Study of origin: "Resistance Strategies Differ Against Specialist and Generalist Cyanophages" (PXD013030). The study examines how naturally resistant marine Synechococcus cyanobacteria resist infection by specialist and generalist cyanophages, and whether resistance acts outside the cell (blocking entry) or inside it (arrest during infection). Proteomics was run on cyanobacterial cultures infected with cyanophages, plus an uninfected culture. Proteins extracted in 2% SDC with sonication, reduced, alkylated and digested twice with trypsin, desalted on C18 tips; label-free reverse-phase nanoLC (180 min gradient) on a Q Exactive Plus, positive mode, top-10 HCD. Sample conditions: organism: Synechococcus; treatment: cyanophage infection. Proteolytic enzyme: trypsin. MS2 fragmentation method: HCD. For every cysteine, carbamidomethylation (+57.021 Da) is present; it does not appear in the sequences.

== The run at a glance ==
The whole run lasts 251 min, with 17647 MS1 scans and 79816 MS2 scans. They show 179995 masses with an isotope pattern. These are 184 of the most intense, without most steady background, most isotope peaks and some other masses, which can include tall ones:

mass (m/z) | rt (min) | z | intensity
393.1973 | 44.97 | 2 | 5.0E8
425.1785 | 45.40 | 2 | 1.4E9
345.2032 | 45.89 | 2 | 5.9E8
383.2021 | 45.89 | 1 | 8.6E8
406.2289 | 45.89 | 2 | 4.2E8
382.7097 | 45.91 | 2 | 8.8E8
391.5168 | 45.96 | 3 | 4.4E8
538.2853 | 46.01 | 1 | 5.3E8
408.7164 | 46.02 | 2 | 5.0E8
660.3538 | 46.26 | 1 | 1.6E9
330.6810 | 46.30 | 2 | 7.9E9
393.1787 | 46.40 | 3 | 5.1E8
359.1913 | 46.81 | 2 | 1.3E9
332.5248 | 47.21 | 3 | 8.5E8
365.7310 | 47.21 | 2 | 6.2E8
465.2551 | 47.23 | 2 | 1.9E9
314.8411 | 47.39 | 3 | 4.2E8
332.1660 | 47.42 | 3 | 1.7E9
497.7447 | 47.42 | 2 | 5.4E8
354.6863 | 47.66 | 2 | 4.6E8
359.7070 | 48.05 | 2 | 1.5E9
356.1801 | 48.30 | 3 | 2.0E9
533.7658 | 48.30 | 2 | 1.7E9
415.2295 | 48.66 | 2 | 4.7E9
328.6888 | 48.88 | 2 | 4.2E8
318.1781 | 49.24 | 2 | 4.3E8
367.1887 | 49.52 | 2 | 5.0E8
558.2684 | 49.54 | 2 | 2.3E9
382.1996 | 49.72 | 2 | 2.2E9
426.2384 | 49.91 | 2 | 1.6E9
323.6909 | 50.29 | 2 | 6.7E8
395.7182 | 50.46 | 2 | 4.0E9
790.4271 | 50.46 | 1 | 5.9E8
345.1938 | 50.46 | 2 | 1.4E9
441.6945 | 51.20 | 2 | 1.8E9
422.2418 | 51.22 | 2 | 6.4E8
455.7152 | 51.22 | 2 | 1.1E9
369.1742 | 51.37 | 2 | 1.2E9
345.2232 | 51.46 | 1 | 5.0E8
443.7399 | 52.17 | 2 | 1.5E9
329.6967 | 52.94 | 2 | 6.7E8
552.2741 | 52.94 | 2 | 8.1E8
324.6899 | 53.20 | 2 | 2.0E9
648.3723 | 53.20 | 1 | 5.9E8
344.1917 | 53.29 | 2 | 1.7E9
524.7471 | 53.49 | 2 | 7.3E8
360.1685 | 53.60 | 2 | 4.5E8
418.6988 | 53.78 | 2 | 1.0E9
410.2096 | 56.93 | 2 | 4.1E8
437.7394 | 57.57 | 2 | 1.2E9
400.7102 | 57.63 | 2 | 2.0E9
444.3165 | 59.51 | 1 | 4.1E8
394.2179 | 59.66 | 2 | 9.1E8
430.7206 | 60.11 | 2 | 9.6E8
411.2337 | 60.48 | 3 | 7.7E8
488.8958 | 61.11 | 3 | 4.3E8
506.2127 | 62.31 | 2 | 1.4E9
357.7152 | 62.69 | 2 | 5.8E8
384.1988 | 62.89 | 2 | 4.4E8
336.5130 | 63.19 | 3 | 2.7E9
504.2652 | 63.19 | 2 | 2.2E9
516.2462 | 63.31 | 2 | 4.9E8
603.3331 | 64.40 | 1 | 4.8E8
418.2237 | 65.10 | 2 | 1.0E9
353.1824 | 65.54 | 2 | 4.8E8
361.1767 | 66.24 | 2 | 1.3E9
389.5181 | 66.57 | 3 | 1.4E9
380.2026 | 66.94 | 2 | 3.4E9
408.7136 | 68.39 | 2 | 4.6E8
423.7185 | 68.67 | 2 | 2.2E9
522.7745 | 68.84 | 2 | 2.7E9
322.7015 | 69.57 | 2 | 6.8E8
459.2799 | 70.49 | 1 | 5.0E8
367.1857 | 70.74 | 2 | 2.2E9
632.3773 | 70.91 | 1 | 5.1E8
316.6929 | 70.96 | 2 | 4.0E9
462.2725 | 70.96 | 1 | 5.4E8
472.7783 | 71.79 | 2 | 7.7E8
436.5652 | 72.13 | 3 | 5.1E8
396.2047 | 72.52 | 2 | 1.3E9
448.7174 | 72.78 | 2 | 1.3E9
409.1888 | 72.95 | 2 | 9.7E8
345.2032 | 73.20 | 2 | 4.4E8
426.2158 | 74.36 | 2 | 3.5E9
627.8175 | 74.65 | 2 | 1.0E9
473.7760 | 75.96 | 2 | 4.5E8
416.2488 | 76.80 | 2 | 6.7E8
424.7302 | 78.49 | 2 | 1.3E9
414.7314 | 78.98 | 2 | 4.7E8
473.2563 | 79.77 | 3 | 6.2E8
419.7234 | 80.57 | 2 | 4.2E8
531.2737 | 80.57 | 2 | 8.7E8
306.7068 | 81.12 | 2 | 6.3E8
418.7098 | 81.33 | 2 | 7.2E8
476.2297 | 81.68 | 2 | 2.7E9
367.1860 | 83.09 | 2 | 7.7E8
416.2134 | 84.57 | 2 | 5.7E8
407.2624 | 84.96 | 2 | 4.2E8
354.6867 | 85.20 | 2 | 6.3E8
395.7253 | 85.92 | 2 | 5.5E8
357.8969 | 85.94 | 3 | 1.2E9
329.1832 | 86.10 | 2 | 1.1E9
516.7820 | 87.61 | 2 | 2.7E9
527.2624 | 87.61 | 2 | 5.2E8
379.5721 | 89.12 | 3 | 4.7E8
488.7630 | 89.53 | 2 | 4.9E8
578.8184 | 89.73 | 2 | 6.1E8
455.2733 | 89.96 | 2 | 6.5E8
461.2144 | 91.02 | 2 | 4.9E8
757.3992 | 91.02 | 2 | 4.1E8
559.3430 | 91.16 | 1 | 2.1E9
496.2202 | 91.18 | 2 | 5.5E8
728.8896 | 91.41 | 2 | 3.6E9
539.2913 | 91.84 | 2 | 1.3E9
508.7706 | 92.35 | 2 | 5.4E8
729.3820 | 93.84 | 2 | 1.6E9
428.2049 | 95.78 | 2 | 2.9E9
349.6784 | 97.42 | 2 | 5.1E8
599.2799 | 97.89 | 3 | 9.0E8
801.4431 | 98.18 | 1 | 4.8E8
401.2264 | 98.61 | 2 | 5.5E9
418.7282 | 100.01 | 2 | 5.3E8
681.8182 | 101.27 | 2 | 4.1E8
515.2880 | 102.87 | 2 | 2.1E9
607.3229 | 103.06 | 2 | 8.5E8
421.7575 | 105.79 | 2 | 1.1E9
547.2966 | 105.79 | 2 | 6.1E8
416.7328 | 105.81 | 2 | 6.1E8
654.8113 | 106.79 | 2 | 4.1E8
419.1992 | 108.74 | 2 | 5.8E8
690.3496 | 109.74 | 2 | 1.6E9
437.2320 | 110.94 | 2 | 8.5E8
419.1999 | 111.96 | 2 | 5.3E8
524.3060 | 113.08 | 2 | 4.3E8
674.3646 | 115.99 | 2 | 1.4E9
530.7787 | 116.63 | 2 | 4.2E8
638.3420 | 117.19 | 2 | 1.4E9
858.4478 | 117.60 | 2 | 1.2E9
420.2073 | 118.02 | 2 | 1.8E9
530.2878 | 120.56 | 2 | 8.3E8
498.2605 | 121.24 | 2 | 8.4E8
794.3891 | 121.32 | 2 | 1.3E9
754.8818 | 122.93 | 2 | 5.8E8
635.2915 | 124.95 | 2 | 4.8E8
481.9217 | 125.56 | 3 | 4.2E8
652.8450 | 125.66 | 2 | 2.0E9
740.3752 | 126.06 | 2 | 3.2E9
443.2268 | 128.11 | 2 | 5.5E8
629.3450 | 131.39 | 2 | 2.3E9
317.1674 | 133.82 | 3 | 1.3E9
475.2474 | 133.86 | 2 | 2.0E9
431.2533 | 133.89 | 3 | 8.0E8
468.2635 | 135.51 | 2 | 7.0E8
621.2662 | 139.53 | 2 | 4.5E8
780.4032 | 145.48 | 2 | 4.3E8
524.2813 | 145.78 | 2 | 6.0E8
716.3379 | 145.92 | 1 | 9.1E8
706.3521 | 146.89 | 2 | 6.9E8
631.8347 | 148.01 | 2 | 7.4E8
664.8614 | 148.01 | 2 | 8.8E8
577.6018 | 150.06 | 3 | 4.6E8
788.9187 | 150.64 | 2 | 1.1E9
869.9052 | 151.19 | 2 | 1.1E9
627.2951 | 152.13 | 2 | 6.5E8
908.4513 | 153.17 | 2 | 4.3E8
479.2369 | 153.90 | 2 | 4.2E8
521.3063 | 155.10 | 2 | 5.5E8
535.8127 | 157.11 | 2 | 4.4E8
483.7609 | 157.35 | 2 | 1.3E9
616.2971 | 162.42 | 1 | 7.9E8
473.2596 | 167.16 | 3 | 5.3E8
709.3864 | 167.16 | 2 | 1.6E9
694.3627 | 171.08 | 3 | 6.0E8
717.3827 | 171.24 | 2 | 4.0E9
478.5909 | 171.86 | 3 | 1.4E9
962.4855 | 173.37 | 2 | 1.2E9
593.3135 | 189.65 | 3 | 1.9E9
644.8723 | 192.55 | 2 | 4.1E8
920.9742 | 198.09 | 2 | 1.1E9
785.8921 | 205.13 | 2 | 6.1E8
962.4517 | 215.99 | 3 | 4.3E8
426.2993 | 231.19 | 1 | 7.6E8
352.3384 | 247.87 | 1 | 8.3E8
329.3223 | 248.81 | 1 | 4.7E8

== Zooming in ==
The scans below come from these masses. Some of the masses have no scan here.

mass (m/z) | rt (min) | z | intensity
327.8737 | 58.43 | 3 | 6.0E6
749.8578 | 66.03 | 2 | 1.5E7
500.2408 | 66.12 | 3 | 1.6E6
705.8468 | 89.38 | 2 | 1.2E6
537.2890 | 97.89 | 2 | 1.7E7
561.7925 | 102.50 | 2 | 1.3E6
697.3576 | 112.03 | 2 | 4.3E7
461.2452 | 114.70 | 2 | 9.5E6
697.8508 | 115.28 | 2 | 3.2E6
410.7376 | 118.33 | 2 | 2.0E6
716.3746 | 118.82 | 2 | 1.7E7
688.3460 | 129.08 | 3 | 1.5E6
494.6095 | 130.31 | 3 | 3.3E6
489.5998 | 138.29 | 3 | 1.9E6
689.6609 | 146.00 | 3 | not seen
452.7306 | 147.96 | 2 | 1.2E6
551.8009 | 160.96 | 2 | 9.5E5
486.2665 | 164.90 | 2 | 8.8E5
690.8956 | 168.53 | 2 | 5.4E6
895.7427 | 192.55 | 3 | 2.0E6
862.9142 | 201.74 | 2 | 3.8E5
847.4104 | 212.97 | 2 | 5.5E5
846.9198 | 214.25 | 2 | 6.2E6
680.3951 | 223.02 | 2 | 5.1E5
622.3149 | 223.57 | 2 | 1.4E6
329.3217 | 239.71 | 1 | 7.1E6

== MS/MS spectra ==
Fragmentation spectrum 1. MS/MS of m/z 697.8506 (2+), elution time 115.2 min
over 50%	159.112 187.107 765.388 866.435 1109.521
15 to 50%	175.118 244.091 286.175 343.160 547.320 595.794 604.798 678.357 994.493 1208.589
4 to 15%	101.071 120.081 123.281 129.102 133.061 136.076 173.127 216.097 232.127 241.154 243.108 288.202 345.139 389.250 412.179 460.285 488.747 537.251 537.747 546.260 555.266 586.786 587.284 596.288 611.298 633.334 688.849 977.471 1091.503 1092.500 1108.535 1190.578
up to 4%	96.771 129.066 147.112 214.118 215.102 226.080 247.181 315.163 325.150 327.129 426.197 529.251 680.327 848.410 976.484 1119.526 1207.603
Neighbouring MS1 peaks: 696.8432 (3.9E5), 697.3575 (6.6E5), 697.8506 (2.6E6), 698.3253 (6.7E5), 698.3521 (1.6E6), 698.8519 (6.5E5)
Fragment ions: 175.118 y(1) | 288.202 y(2) | 389.250 y(3) | 460.285 y(4) | 547.320 y(5) | 678.357 y(6) | 765.388 y(7) | 866.435 y(8) | 994.493 y(9) | 1109.521 y(10) | 555.266 y(10)²⁺ | 1208.589 y(11) | 604.798 y(11)²⁺ | 187.107 b(2) | 286.175 b(3) | 976.484 y(9)-H2O | 977.471 y(9)-NH3 | 488.747 y(9)-H2O²⁺ | 1091.503 y(10)-H2O | 1092.500 y(10)-NH3 | 546.260 y(10)-H2O²⁺ | 1190.578 y(11)-H2O | 595.794 y(11)-H2O²⁺ | 596.288 y(11)-NH3²⁺ | 159.112 a(2) | 688.849 prec-H2O²⁺ | 215.102 int(VN(deam)) | 216.097 int(N(deam)Q-CO) | 244.091 int(N(deam)Q) | 327.129 int(N(deam)QT-H2O) | 343.160 int(VN(deam)Q) | 345.139 int(N(deam)QT) | 101.071 imm. Q
Best candidate: SVVN(deam)QTSMSATIR
P(correct): 99%

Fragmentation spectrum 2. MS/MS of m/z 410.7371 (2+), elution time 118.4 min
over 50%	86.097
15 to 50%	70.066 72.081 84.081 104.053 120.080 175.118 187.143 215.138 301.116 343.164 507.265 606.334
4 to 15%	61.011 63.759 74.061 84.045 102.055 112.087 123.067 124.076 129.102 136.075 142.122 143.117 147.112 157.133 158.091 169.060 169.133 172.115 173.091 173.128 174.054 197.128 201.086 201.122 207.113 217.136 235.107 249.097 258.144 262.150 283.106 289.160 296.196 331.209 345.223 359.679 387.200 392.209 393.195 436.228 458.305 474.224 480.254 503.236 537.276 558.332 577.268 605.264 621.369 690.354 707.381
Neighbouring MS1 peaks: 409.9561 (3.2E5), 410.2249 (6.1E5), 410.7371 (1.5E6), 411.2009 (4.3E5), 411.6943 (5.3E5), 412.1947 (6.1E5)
Fragment ions: 175.118 y(1) | 289.160 y(3) | 436.228 y(4) | 507.265 y(5) | 606.334 y(6) | 707.381 y(7) | 215.138 b(2) | 158.091 y(1)-NH3 | 690.354 y(7)-NH3 | 197.128 b(2)-H2O | 296.196 b(3)-H2O | 187.143 a(2) | 173.128 int(TV-CO) | 201.122 int(TV) | 72.081 imm. V | 74.061 imm. T | 86.097 imm. L/I | 112.087 imm. R-NH3 | 120.080 imm. F
Best candidate: LTVAFGGR
P(correct): 99%

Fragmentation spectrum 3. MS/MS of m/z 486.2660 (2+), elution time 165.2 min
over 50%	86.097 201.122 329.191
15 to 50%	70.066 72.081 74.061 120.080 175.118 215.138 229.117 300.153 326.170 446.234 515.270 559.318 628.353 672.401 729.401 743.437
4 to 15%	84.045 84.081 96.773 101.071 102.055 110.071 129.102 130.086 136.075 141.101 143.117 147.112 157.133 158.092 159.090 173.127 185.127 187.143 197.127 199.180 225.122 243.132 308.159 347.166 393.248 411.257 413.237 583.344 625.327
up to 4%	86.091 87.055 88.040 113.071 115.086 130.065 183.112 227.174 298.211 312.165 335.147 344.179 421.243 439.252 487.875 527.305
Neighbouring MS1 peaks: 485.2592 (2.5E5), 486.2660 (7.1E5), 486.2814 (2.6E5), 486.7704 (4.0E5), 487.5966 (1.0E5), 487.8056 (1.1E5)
Fragment ions: 175.118 y(1) | 329.191 y(3) | 515.270 y(4) | 628.353 y(5) | 729.401 y(6) | 243.132 b(2) | 344.179 b(3) | 158.092 y(1)-NH3 | 312.165 y(3)-NH3 | 413.237 y(7)-NH3²⁺ | 225.122 b(2)-H2O | 326.170 b(3)-H2O | 439.252 b(4)-H2O | 625.327 b(5)-H2O | 102.055 a(1) | 215.138 a(2) | 70.066 imm. P | 74.061 imm. T | 84.045 imm. E-H2O | 86.097 imm. L/I | 159.090 imm. W
Best candidate: ELTLWPGR
P(correct): 99%

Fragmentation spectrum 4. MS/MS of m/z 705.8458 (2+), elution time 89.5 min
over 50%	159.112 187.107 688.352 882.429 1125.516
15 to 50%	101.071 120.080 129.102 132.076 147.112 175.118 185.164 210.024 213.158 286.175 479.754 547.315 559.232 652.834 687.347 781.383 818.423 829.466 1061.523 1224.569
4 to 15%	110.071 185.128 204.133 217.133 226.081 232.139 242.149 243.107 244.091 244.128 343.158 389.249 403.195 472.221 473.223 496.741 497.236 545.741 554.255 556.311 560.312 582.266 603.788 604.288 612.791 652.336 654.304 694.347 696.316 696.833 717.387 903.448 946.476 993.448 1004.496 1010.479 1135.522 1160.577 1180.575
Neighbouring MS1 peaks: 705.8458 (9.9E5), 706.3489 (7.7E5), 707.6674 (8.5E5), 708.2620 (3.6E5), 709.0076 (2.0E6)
Relative to scan 1, this peptide measures about 15.99 Da heavier. Shared peaks include scan 1's b(2), b(3), y(1), y(3) and y(5). Shifted by that mass: scan 1's y(6) to 694.347, y(7) to 781.383, y(8) to 882.429, y(9) to 1010.479, y(10) to 1125.516.
Fragment ions: 175.118 y(1) | 389.249 y(3) | 547.315 y(5) | 694.347 y(6) | 781.383 y(7) | 882.429 y(8) | 1010.479 y(9) | 1125.516 y(10) | 1224.569 y(11) | 612.791 y(11)²⁺ | 187.107 b(2) | 286.175 b(3) | 717.387 y(7)-CH4SO | 993.448 y(9)-NH3 | 496.741 y(9)-H2O²⁺ | 497.236 y(9)-NH3²⁺ | 1061.523 y(10)-CH4SO | 554.255 y(10)-H2O²⁺ | 1160.577 y(11)-CH4SO | 603.788 y(11)-H2O²⁺ | 604.288 y(11)-NH3²⁺ | 159.112 a(2) | 696.833 prec-H2O²⁺ | 244.091 int(N(deam)Q) | 343.158 int(VN(deam)Q) | 101.071 imm. Q
Best candidate: SVVN(deam)QTSM(ox)SATIR
P(correct): 99%

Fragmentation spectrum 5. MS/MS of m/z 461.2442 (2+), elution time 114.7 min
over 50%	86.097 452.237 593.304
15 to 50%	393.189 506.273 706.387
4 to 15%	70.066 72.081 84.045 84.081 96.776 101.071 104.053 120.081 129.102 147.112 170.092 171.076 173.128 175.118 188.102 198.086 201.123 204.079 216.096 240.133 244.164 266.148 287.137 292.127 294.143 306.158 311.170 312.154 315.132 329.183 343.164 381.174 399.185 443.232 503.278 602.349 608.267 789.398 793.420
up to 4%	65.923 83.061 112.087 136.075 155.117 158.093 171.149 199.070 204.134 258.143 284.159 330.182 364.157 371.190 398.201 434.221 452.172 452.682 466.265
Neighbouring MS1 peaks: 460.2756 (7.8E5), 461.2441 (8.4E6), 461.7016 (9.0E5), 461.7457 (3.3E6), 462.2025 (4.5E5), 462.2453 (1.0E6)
Fragment ions: 175.118 y(1) | 306.158 y(2) | 393.189 y(3) | 506.273 y(4) | 593.304 y(5) | 706.387 y(6) | 793.420 y(7) | 216.096 b(2) | 329.183 b(3) | 158.093 y(1)-NH3 | 198.086 b(2)-H2O | 199.070 b(2)-NH3 | 311.170 b(3)-H2O | 312.154 b(3)-NH3 | 398.201 b(4)-H2O | 399.185 b(4)-NH3 | 101.071 a(1) | 188.102 a(2) | 452.237 prec-H2O²⁺ | 173.128 int(SL-CO) | 201.123 int(SL) | 84.045 imm. Q-NH3 | 86.097 imm. L/I | 104.053 imm. M | 112.087 imm. R-NH3
Best candidate: QSLSISMR
P(correct): 99%

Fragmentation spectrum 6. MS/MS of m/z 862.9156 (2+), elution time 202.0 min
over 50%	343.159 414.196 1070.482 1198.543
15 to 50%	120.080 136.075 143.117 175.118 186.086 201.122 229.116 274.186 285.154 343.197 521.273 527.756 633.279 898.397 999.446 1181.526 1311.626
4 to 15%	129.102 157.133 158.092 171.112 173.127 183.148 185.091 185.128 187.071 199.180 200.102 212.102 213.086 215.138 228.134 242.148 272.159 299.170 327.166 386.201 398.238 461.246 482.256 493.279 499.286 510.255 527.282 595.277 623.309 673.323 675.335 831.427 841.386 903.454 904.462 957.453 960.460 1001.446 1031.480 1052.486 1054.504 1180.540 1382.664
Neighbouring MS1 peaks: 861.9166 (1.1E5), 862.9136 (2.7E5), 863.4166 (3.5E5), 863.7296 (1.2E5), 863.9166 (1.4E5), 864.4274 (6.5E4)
Fragment ions: 175.118 y(1) | 274.186 y(2) | 623.309 y(5) | 841.386 y(6) | 898.397 y(7) | 999.446 y(8) | 1070.482 y(9) | 1198.543 y(10) | 1311.626 y(11) | 1382.664 y(12) | 229.116 b(2) | 343.159 b(3) | 414.196 b(4) | 527.282 b(5) | 158.092 y(1)-NH3 | 1180.540 y(10)-H2O | 1181.526 y(10)-NH3 | 510.255 b(5)-NH3 | 201.122 a(2) | 386.201 a(4) | 499.286 a(5) | 157.133 int(AI-CO) | 185.128 int(AI) | 186.086 int(NA) | 200.102 int(QA) | 228.134 int(LN) | 242.148 int(IQ) | 299.170 int(LNA) | 120.080 imm. F
Best candidate: DLNAIQATGW(diox)FSDVR
P(correct): 90%

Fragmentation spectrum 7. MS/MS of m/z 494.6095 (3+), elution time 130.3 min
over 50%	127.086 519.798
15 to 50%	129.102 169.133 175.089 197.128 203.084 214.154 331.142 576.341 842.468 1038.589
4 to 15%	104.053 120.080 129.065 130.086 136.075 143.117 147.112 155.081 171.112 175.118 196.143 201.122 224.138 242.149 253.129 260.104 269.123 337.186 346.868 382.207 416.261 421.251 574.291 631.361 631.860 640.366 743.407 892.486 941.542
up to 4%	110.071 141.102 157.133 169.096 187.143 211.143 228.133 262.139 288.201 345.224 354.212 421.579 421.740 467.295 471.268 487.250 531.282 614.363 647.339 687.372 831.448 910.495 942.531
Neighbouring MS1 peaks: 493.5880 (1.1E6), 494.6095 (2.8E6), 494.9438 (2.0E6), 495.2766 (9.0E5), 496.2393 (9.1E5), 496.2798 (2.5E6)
Fragment ions: 147.112 y(1) | 262.139 y(2) | 614.363 y(5) | 743.407 y(6) | 842.468 y(7) | 421.740 y(7)²⁺ | 941.542 y(8) | 471.268 y(8)²⁺ | 1038.589 y(9) | 519.798 y(9)²⁺ | 576.341 y(10)²⁺ | 640.366 y(11)²⁺ | 203.084 b(2) | 331.142 b(3) | 129.102 y(1)-H2O | 130.086 y(1)-NH3 | 631.361 y(11)-H2O²⁺ | 631.860 y(11)-NH3²⁺ | 175.089 a(2) | 169.133 int(PV-CO) | 197.128 int(PV) | 211.143 int(IP) | 214.154 int(QI-CO) | 242.149 int(QI) | 260.104 int(MQ) | 104.053 imm. M
Best candidate: AMQIPVVERPVDK
P(correct): 99%

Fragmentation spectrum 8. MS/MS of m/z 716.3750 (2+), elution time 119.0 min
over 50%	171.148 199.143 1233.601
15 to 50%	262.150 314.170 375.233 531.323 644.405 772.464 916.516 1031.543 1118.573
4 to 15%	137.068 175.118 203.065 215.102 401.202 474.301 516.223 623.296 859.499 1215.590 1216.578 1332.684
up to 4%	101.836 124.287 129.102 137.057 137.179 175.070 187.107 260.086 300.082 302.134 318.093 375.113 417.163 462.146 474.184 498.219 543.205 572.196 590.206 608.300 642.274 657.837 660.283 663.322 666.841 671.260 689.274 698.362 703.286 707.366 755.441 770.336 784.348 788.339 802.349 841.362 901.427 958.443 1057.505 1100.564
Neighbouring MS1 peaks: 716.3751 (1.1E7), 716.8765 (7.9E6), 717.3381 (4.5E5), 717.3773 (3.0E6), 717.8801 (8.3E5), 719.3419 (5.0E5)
Fragment ions: 175.118 y(1) | 262.150 y(2) | 375.233 y(3) | 474.301 y(4) | 531.323 y(5) | 644.405 y(6) | 772.464 y(7) | 859.499 y(8) | 916.516 y(9) | 1031.543 y(10) | 1118.573 y(11) | 1233.601 y(12) | 666.841 y(13)²⁺ | 199.143 b(2) | 314.170 b(3) | 401.202 b(4) | 516.223 b(5) | 660.283 b(7) | 788.339 b(8) | 901.427 b(9) | 958.443 b(10) | 1057.505 b(11) | 755.441 y(7)-NH3 | 1100.564 y(11)-H2O | 1215.590 y(12)-H2O | 1216.578 y(12)-NH3 | 608.300 y(12)-H2O²⁺ | 657.837 y(13)-H2O²⁺ | 498.219 b(5)-H2O | 642.274 b(7)-H2O | 171.148 a(2) | 707.366 prec-H2O²⁺ | 175.070 int(DS-CO) | 187.107 int(VD-CO) | 203.065 int(DS) | 215.102 int(VD) | 260.086 int(SDG) | 300.082 int(DSD-H2O) | 302.134 int(VDS) | 318.093 int(DSD) | 375.113 int(DSDG) | 417.163 int(VDSD)
Best candidate: VVDSDGSQLGVISR
P(correct): 99%

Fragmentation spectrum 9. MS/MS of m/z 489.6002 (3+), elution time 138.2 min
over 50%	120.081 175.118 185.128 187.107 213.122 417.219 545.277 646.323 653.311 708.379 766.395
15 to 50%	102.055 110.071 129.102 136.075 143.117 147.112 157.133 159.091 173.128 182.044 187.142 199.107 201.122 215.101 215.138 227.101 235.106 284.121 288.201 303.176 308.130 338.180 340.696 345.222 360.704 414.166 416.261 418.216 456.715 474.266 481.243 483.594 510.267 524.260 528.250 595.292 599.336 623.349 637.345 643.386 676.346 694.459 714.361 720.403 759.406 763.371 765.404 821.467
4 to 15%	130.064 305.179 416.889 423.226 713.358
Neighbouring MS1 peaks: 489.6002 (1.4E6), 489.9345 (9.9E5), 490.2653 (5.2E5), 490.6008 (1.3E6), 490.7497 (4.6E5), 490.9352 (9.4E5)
Fragment ions: 175.118 y(1) | 303.176 y(2) | 417.219 y(3) | 545.277 y(4) | 646.323 y(5) | 759.406 y(6) | 201.122 b(2) | 338.180 b(3) | 524.260 b(4) | 637.345 b(5) | 708.379 b(6) | 821.467 b(7) | 528.250 y(4)-NH3 | 173.128 a(2) | 483.594 prec-H2O³⁺ | 110.071 imm. H | 159.091 imm. W
Best candidate: LSHWLALTQNQR
P(correct): 99%

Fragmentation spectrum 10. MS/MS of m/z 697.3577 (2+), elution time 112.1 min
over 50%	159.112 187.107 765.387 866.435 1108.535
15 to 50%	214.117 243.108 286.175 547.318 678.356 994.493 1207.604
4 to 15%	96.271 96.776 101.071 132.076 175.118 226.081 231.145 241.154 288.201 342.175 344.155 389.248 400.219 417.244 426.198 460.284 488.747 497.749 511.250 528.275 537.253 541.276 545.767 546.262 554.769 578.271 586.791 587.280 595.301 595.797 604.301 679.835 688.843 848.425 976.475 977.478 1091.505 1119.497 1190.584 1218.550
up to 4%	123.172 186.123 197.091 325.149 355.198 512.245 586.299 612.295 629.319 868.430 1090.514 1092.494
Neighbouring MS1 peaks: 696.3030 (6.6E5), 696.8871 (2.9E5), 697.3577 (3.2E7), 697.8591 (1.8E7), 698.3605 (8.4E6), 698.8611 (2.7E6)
Compared with scan 1, the neutral mass is about 0.99 Da lighter. The peaks in common include that scan's y(2), y(3), y(4), y(5), y(6), y(7), y(8) and y(9). Moved by the same mass, divided by the ion's charge: scan 1's y(10) to 1108.535, y(10)²⁺ to 554.769, y(11) to 1207.604, y(11)²⁺ to 604.301.
Fragment ions: 175.118 y(1) | 288.201 y(2) | 389.248 y(3) | 460.284 y(4) | 547.318 y(5) | 678.356 y(6) | 765.387 y(7) | 866.435 y(8) | 994.493 y(9) | 497.749 y(9)²⁺ | 1108.535 y(10) | 554.769 y(10)²⁺ | 1207.604 y(11) | 604.301 y(11)²⁺ | 187.107 b(2) | 286.175 b(3) | 400.219 b(4) | 528.275 b(5) | 629.319 b(6) | 848.425 y(8)-H2O | 976.475 y(9)-H2O | 488.747 y(9)-H2O²⁺ | 1091.505 y(10)-NH3 | 545.767 y(10)-H2O²⁺ | 546.262 y(10)-NH3²⁺ | 1190.584 y(11)-NH3 | 595.301 y(11)-H2O²⁺ | 595.797 y(11)-NH3²⁺ | 511.250 b(5)-NH3 | 612.295 b(6)-NH3 | 159.112 a(2) | 688.843 prec-NH3²⁺ | 186.123 int(VN-CO) | 214.117 int(VN) | 243.108 int(NQ) | 342.175 int(VNQ) | 344.155 int(NQT) | 101.071 imm. Q
Best candidate: SVVNQTSMSATIR
P(correct): 99%

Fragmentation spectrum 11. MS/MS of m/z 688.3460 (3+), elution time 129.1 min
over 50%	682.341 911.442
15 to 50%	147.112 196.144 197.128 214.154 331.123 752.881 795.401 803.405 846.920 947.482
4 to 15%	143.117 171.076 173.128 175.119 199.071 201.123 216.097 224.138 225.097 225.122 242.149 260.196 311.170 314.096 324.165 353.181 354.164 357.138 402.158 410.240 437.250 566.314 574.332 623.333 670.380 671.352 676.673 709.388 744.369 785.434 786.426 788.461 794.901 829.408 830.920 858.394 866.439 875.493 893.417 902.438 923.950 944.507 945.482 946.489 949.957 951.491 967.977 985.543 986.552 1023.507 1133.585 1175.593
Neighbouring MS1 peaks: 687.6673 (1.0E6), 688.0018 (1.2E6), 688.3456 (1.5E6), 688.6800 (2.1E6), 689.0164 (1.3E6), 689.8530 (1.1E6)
Fragment ions: 147.112 y(1) | 260.196 y(2) | 566.314 y(10)²⁺ | 623.333 y(11)²⁺ | 752.881 y(13)²⁺ | 803.405 y(14)²⁺ | 846.920 y(15)²⁺ | 911.442 y(16)²⁺ | 967.977 y(17)²⁺ | 242.149 b(2) | 744.369 y(13)-NH3²⁺ | 224.138 b(2)-H2O | 225.122 b(2)-NH3 | 353.181 b(3)-H2O | 354.164 b(3)-NH3 | 858.394 b(15)-NH3²⁺ | 893.417 b(16)-H2O²⁺ | 949.957 b(17)-H2O²⁺ | 214.154 a(2) | 682.341 prec-H2O³⁺ | 197.128 int(PV)
Best candidate: QIESTQMNTDRPVMTALK
P(correct): 99%
Likely interfering peptide: TNDAAGDGTTTATVLAHAM(ox)VK (3+), giving 216.097 b(2) | 331.123 b(3) | 402.158 b(4) | 785.434 y(7) | 985.543 y(9)

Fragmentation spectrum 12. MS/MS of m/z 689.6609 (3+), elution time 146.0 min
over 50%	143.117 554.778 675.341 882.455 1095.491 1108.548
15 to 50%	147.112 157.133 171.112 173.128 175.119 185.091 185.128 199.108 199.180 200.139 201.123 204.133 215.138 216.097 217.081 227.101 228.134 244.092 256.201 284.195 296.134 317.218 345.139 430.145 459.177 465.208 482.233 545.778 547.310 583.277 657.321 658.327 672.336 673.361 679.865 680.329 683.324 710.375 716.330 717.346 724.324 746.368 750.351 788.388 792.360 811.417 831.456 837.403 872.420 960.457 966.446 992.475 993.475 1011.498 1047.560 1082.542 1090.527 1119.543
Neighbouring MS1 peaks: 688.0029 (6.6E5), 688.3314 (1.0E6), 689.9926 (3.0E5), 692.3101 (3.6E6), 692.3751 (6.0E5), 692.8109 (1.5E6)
Fragment ions: 147.112 y(1) | 547.310 y(5) | 710.375 y(6) | 811.417 y(7) | 882.455 y(8) | 1011.498 y(9) | 1108.548 y(10) | 554.778 y(10)²⁺ | 200.139 y(2)-H2O | 201.123 y(2)-NH3 | 993.475 y(9)-H2O | 1090.527 y(10)-H2O | 545.778 y(10)-H2O²⁺ | 482.233 b(5)-H2O | 583.277 b(6)-H2O | 683.324 prec-H2O³⁺ | 345.139 int(TDQ)
Best candidate: GNQTVTDQNPEATYESLAK at M+1
P(correct): 90%

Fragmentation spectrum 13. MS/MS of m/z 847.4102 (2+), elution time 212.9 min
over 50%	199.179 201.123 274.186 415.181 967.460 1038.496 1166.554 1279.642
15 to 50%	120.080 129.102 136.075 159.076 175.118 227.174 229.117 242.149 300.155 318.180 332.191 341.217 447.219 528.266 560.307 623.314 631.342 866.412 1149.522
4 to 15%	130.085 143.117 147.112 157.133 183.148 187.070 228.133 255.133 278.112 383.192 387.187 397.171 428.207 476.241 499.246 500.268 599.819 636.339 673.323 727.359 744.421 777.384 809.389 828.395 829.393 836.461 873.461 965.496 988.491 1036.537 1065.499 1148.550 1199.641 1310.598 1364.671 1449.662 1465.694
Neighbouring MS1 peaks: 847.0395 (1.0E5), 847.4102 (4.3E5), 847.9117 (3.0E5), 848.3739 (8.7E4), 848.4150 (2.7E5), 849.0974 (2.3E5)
Relative to scan 6, this peptide measures about 31.01 Da lighter. The peaks in common include that scan's b(2), y(1), y(2) and y(5).
Fragment ions: 175.118 y(1) | 274.186 y(2) | 476.241 y(4) | 623.314 y(5) | 809.389 y(6) | 866.412 y(7) | 967.460 y(8) | 1038.496 y(9) | 1166.554 y(10) | 1279.642 y(11) | 1465.694 y(13) | 229.117 b(2) | 415.181 b(4) | 528.266 b(5) | 727.359 b(7) | 1148.550 y(10)-H2O | 1149.522 y(10)-NH3 | 397.171 b(4)-H2O | 201.123 a(2) | 387.187 a(4) | 500.268 a(5) | 159.076 int(TG) | 187.070 int(N(deam)A) | 242.149 int(IQ) | 300.155 int(LN(deam)A) | 120.080 imm. F
Best candidate: DLN(deam)AIQATGWFSDVR
P(correct): 98%

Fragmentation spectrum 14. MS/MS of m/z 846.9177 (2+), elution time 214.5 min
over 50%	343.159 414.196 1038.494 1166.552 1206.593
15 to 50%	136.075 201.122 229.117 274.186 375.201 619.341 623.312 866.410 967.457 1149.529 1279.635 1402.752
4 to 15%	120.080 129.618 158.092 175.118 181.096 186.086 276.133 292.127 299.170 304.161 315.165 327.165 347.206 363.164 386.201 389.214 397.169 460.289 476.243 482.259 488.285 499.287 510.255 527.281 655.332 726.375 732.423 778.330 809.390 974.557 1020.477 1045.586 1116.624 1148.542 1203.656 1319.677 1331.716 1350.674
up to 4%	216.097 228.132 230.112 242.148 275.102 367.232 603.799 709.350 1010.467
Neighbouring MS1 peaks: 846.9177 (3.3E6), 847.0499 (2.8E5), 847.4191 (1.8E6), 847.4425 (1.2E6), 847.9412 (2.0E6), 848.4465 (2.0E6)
Compared with scan 13, this peptide measures about 0.99 Da lighter. Shared peaks include scan 13's y(4), y(5), y(6), y(7), y(8), y(9), y(10) and y(11). Shifted by that mass: scan 13's b(4) to 414.196, b(5) to 527.281, b(7) to 726.375.
Fragment ions: 175.118 y(1) | 274.186 y(2) | 389.214 y(3) | 476.243 y(4) | 623.312 y(5) | 809.390 y(6) | 866.410 y(7) | 967.457 y(8) | 1038.494 y(9) | 1166.552 y(10) | 1279.635 y(11) | 1350.674 y(12) | 229.117 b(2) | 343.159 b(3) | 414.196 b(4) | 527.281 b(5) | 655.332 b(6) | 726.375 b(7) | 158.092 y(1)-NH3 | 1020.477 y(9)-H2O | 1148.542 y(10)-H2O | 1149.529 y(10)-NH3 | 397.169 b(4)-NH3 | 510.255 b(5)-NH3 | 709.350 b(7)-NH3 | 201.122 a(2) | 315.165 a(3) | 386.201 a(4) | 499.287 a(5) | 186.086 int(NA) | 228.132 int(LN) | 230.112 int(ATG) | 242.148 int(IQ) | 299.170 int(LNA) | 120.080 imm. F
Best candidate: DLNAIQATGWFSDVR
P(correct): 99%
Likely interfering peptide: YQAGASAAEILPDFLK (2+), giving 292.127 b(2) | 363.164 b(3) | 619.341 y(5) | 732.423 y(6) | 974.557 y(8) | 1045.586 y(9) | 1116.624 y(10) | 1203.656 y(11) | 1331.716 y(13) | 1402.752 y(14)

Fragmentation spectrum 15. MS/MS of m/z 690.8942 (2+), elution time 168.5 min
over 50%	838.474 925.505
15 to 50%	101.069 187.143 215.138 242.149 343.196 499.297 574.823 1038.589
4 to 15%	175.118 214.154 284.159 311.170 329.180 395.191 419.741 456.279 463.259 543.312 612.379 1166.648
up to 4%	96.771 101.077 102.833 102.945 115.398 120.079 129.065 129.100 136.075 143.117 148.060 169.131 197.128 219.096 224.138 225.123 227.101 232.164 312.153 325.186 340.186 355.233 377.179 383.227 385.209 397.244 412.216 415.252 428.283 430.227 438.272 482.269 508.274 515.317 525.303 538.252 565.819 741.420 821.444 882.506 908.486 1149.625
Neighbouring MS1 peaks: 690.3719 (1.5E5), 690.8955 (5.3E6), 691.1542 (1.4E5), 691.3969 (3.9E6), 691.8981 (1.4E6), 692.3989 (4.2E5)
Fragment ions: 175.118 y(1) | 499.297 y(4) | 612.379 y(5) | 741.420 y(6) | 838.474 y(7) | 419.741 y(7)²⁺ | 925.505 y(8) | 463.259 y(8)²⁺ | 1038.589 y(9) | 1166.648 y(10) | 215.138 b(2) | 343.196 b(3) | 456.279 b(4) | 543.312 b(5) | 482.269 y(4)-NH3 | 821.444 y(7)-NH3 | 908.486 y(8)-NH3 | 1149.625 y(10)-NH3 | 574.823 y(10)-H2O²⁺ | 197.128 b(2)-H2O | 325.186 b(3)-H2O | 438.272 b(4)-H2O | 525.303 b(5)-H2O | 187.143 a(2) | 428.283 a(4) | 515.317 a(5) | 214.154 int(LQ-CO) | 227.101 int(PE) | 242.149 int(LQ) | 311.170 int(QLS-H2O) | 329.180 int(QLS) | 340.186 int(PEL) | 355.233 int(LQL) | 101.069 imm. Q
Best candidate: TLQLSPELPLNR
P(correct): 99%

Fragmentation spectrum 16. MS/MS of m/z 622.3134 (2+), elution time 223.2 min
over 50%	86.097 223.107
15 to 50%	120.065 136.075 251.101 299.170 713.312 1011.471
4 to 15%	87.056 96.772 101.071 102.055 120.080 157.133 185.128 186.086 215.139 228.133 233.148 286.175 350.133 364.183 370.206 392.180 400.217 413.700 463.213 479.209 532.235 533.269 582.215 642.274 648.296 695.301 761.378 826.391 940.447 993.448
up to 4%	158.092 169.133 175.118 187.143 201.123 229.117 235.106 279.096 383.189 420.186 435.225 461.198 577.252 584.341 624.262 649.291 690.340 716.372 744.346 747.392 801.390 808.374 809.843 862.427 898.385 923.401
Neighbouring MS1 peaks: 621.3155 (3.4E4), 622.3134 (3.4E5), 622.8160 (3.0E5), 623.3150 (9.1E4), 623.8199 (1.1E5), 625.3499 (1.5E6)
Fragment ions: 120.065 y(1) | 233.148 y(2) | 251.101 b(2) | 364.183 b(3) | 479.209 b(4) | 642.274 b(5) | 713.312 b(6) | 826.391 b(7) | 940.447 b(8) | 1011.471 b(9) | 102.055 y(1)-H2O | 215.139 y(2)-H2O | 286.175 y(3)-H2O | 400.217 y(4)-H2O | 584.341 y(6)-H2O | 747.392 y(7)-H2O | 862.427 y(8)-H2O | 461.198 b(4)-H2O | 624.262 b(5)-H2O | 695.301 b(6)-H2O | 808.374 b(7)-H2O | 923.401 b(8)-NH3 | 993.448 b(9)-H2O | 223.107 a(2) | 157.133 int(AI-CO) | 158.092 int(NA-CO) | 185.128 int(AI) | 186.086 int(NA) | 201.123 int(ID-CO) | 228.133 int(IN) | 229.117 int(ID) | 235.106 int(YA) | 279.096 int(DY) | 299.170 int(AIN) | 350.133 int(DYA) | 370.206 int(AINA) | 392.180 int(YID) | 463.213 int(IDYA) | 86.097 imm. L/I | 87.056 imm. N | 136.075 imm. Y
Best candidate: SYIDYAINALT
P(correct): 99%

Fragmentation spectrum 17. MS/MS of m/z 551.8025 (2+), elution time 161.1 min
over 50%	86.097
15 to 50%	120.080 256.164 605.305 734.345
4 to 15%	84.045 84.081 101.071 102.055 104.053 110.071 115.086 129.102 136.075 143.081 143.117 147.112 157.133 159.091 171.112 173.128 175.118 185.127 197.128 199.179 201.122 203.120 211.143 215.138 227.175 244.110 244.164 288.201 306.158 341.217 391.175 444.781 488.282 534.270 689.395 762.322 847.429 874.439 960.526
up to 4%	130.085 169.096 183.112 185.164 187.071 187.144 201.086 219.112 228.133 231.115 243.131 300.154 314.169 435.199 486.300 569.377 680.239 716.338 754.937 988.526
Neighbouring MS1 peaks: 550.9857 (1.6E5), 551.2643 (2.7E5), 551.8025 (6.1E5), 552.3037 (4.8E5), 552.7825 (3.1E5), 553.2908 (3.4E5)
Fragment ions: 175.118 y(1) | 306.158 y(2) | 435.199 y(3) | 534.270 y(4) | 605.305 y(5) | 734.345 y(6) | 847.429 y(7) | 143.081 b(2) | 256.164 b(3) | 716.338 y(6)-H2O | 115.086 a(2) | 143.117 int(AV-CO) | 157.133 int(AL-CO) | 171.112 int(AV) | 185.127 int(AL) | 199.179 int(LL-CO) | 201.086 int(EA) | 215.138 int(LE-CO) | 227.175 int(LL) | 243.131 int(LE) | 300.154 int(EAV) | 314.169 int(LEA) | 84.045 imm. E-H2O | 86.097 imm. L/I | 102.055 imm. E | 104.053 imm. M
Best candidate: AALLEAVEMR
P(correct): 90%

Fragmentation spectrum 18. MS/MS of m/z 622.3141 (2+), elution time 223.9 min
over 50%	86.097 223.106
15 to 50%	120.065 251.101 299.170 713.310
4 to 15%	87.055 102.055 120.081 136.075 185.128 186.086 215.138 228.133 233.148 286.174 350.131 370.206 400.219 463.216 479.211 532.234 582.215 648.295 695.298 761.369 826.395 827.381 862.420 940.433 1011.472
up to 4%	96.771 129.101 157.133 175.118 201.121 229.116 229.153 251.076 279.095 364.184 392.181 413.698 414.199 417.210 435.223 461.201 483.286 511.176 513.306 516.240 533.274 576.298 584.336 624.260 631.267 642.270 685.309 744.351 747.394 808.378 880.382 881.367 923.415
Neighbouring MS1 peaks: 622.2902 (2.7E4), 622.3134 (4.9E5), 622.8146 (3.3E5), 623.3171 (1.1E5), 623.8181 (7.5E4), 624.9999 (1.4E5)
The same precursor as scan 16. Recurring here: scan 16's b(4), b(5), b(6), b(7), b(8), b(9), y(1) and y(2).
Fragment ions: 120.065 y(1) | 233.148 y(2) | 251.101 b(2) | 364.184 b(3) | 479.211 b(4) | 642.270 b(5) | 713.310 b(6) | 826.395 b(7) | 940.433 b(8) | 1011.472 b(9) | 102.055 y(1)-H2O | 215.138 y(2)-H2O | 286.174 y(3)-H2O | 400.219 y(4)-H2O | 513.306 y(5)-H2O | 584.336 y(6)-H2O | 747.394 y(7)-H2O | 862.420 y(8)-H2O | 461.201 b(4)-H2O | 624.260 b(5)-H2O | 695.298 b(6)-H2O | 808.378 b(7)-H2O | 923.415 b(8)-NH3 | 223.106 a(2) | 157.133 int(AI-CO) | 185.128 int(AI) | 186.086 int(NA) | 201.121 int(ID-CO) | 228.133 int(IN) | 229.116 int(ID) | 279.095 int(DY) | 299.170 int(AIN) | 350.131 int(DYA) | 370.206 int(AINA) | 392.181 int(YID) | 463.216 int(IDYA) | 86.097 imm. L/I | 87.055 imm. N | 136.075 imm. Y
Best candidate: SYIDYAINALT
P(correct): 99%

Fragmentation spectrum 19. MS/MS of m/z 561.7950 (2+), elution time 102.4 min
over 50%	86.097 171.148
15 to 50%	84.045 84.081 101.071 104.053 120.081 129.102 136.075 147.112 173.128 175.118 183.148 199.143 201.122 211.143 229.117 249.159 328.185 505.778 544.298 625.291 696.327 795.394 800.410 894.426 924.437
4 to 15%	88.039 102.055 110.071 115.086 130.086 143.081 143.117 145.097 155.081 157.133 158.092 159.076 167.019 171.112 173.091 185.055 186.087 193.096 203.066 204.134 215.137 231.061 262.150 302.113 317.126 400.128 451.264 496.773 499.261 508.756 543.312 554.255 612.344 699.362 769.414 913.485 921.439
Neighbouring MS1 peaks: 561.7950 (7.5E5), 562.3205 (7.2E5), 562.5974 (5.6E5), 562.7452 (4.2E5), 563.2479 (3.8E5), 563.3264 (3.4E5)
Fragment ions: 175.118 y(1) | 262.150 y(2) | 554.255 y(4) | 625.291 y(5) | 696.327 y(6) | 795.394 y(7) | 924.437 y(8) | 199.143 b(2) | 328.185 b(3) | 158.092 y(1)-NH3 | 171.148 a(2) | 84.045 imm. E-H2O | 102.055 imm. E | 136.075 imm. Y
Best candidate: VVEVAAYESR
P(correct): 99%

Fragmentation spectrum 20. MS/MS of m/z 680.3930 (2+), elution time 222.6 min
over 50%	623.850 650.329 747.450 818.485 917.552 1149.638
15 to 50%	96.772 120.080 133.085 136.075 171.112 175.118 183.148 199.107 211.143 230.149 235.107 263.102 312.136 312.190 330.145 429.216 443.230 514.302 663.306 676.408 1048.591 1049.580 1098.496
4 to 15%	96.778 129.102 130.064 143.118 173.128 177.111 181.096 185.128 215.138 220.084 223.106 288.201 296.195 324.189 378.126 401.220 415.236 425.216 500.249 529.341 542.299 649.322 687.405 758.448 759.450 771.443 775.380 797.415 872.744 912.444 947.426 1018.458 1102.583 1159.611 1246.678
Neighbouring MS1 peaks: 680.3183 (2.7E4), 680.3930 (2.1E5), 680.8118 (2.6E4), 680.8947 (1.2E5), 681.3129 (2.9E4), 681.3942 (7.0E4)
Fragment ions: 175.118 y(1) | 288.201 y(2) | 529.341 y(4) | 676.408 y(5) | 747.450 y(6) | 818.485 y(7) | 917.552 y(8) | 1048.591 y(9) | 1149.638 y(10) | 623.850 y(11)²⁺ | 211.143 b(2) | 312.190 b(3) | 443.230 b(4) | 542.299 b(5) | 425.216 b(4)-H2O | 183.148 a(2) | 415.236 a(4) | 514.302 a(5) | 143.118 int(VA-CO) | 171.112 int(VA) | 181.096 int(PT-H2O) | 199.107 int(PT) | 312.136 int(PTM-H2O) | 330.145 int(PTM) | 429.216 int(PTMV) | 500.249 int(PTMVA) | 120.080 imm. F
Best candidate: IPTMVAAFQLIR
P(correct): 99%

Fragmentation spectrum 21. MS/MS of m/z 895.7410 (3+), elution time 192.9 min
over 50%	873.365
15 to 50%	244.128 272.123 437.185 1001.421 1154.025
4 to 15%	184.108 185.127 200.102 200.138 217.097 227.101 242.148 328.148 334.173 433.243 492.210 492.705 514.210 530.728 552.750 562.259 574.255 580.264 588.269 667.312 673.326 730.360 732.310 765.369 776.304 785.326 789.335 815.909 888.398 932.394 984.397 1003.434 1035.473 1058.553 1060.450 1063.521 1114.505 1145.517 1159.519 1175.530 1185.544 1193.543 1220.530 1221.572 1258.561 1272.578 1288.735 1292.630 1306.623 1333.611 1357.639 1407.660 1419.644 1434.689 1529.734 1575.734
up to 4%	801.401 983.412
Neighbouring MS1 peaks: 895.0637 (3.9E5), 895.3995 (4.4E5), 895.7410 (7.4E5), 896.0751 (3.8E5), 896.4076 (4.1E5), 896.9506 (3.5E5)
Fragment ions: 562.259 y(4) | 1220.530 y(10) | 1333.611 y(11) | 667.312 y(11)²⁺ | 1529.734 y(13) | 765.369 y(13)²⁺ | 200.102 b(2)
Best candidate: AQFGIEM(ox)DFTPVIGCQDVVDYHK
P(correct): 90%

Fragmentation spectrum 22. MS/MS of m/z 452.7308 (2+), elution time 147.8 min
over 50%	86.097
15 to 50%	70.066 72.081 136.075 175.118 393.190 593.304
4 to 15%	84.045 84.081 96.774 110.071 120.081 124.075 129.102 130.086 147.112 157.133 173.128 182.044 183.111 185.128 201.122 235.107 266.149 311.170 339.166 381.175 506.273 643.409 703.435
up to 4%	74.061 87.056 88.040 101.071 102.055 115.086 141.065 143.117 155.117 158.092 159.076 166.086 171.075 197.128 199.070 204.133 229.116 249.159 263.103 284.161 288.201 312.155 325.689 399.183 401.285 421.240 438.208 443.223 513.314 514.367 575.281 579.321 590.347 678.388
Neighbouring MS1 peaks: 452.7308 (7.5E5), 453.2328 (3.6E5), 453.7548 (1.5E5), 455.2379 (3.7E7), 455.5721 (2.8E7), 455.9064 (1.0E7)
Relative to scan 5, the neutral mass is about 17.03 Da lighter. Recurring here: that scan's y(1), y(3), y(4) and y(5). Shifted by that mass: scan 5's b(2) to 199.070, b(3) to 312.155.
Fragment ions: 175.118 y(1) | 393.190 y(3) | 506.273 y(4) | 593.304 y(5) | 199.070 b(2) | 312.155 b(3) | 399.183 b(4) | 158.092 y(1)-NH3 | 182.044 b(2)-NH3 | 381.175 b(4)-H2O | 84.045 a(1) | 171.075 a(2) | 284.161 a(3) | 173.128 int(SL-CO) | 183.111 int(SL-H2O) | 201.122 int(SL) | 86.097 imm. L/I | 101.071 imm. Q
Best candidate: (pyro)-QSLSISMR
P(correct): 99%

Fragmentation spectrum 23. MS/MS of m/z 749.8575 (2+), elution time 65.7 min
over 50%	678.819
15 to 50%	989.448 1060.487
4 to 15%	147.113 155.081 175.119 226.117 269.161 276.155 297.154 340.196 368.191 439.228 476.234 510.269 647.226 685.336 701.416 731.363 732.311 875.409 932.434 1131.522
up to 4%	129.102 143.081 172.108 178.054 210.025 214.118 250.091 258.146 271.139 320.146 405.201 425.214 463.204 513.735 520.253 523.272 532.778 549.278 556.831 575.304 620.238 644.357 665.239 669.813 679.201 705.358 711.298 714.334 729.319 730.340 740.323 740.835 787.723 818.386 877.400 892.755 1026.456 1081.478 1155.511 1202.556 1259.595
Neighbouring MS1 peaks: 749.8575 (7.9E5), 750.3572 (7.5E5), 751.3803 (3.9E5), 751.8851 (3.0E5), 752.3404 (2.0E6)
Fragment ions: 147.113 y(1) | 276.155 y(2) | 405.201 y(3) | 476.234 y(4) | 575.304 y(5) | 818.386 y(8) | 875.409 y(9) | 932.434 y(10) | 989.448 y(11) | 1060.487 y(12) | 1131.522 y(13) | 1202.556 y(14) | 1259.595 y(15) | 678.819 y(16)²⁺ | 714.334 y(17)²⁺ | 143.081 b(2) | 297.154 b(4) | 368.191 b(5) | 439.228 b(6) | 510.269 b(7) | 129.102 y(1)-H2O | 258.146 y(2)-H2O | 669.813 y(16)-H2O²⁺ | 549.278 b(8)-H2O | 269.161 a(4) | 340.196 a(5) | 155.081 int(PG) | 214.118 int(AAA) | 226.117 int(APG) | 271.139 int(GAAA) | 425.214 int(PGAAAG)
Best candidate: AAPGAAAGGGGGEVAEEK
P(correct): 99%

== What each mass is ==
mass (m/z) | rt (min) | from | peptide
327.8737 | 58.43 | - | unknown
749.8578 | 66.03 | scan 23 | AAPGAAAGGGGGEVAEEK
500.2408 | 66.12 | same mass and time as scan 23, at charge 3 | AAPGAAAGGGGGEVAEEK
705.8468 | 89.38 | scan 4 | SVVN(deam)QTSM(ox)SATIR
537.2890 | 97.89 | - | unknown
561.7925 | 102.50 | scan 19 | VVEVAAYESR
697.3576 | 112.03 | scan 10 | SVVNQTSMSATIR
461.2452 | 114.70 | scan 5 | QSLSISMR
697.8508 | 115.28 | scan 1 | SVVN(deam)QTSMSATIR
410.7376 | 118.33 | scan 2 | LTVAFGGR
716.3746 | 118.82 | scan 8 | VVDSDGSQLGVISR
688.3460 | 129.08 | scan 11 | QIESTQMNTDRPVMTALK
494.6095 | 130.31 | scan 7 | AMQIPVVERPVDK
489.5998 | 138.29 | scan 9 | LSHWLALTQNQR
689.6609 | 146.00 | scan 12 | GNQTVTDQNPEATYESLAK at M+1
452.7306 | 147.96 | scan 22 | (pyro)-QSLSISMR
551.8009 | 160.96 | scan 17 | AALLEAVEMR
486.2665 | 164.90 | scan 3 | ELTLWPGR
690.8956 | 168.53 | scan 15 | TLQLSPELPLNR
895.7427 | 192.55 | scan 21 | AQFGIEM(ox)DFTPVIGCQDVVDYHK
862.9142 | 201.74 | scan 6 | DLNAIQATGW(diox)FSDVR
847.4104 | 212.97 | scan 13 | DLN(deam)AIQATGWFSDVR
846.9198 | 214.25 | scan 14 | DLNAIQATGWFSDVR
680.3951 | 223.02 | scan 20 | IPTMVAAFQLIR
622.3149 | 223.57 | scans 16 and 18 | SYIDYAINALT
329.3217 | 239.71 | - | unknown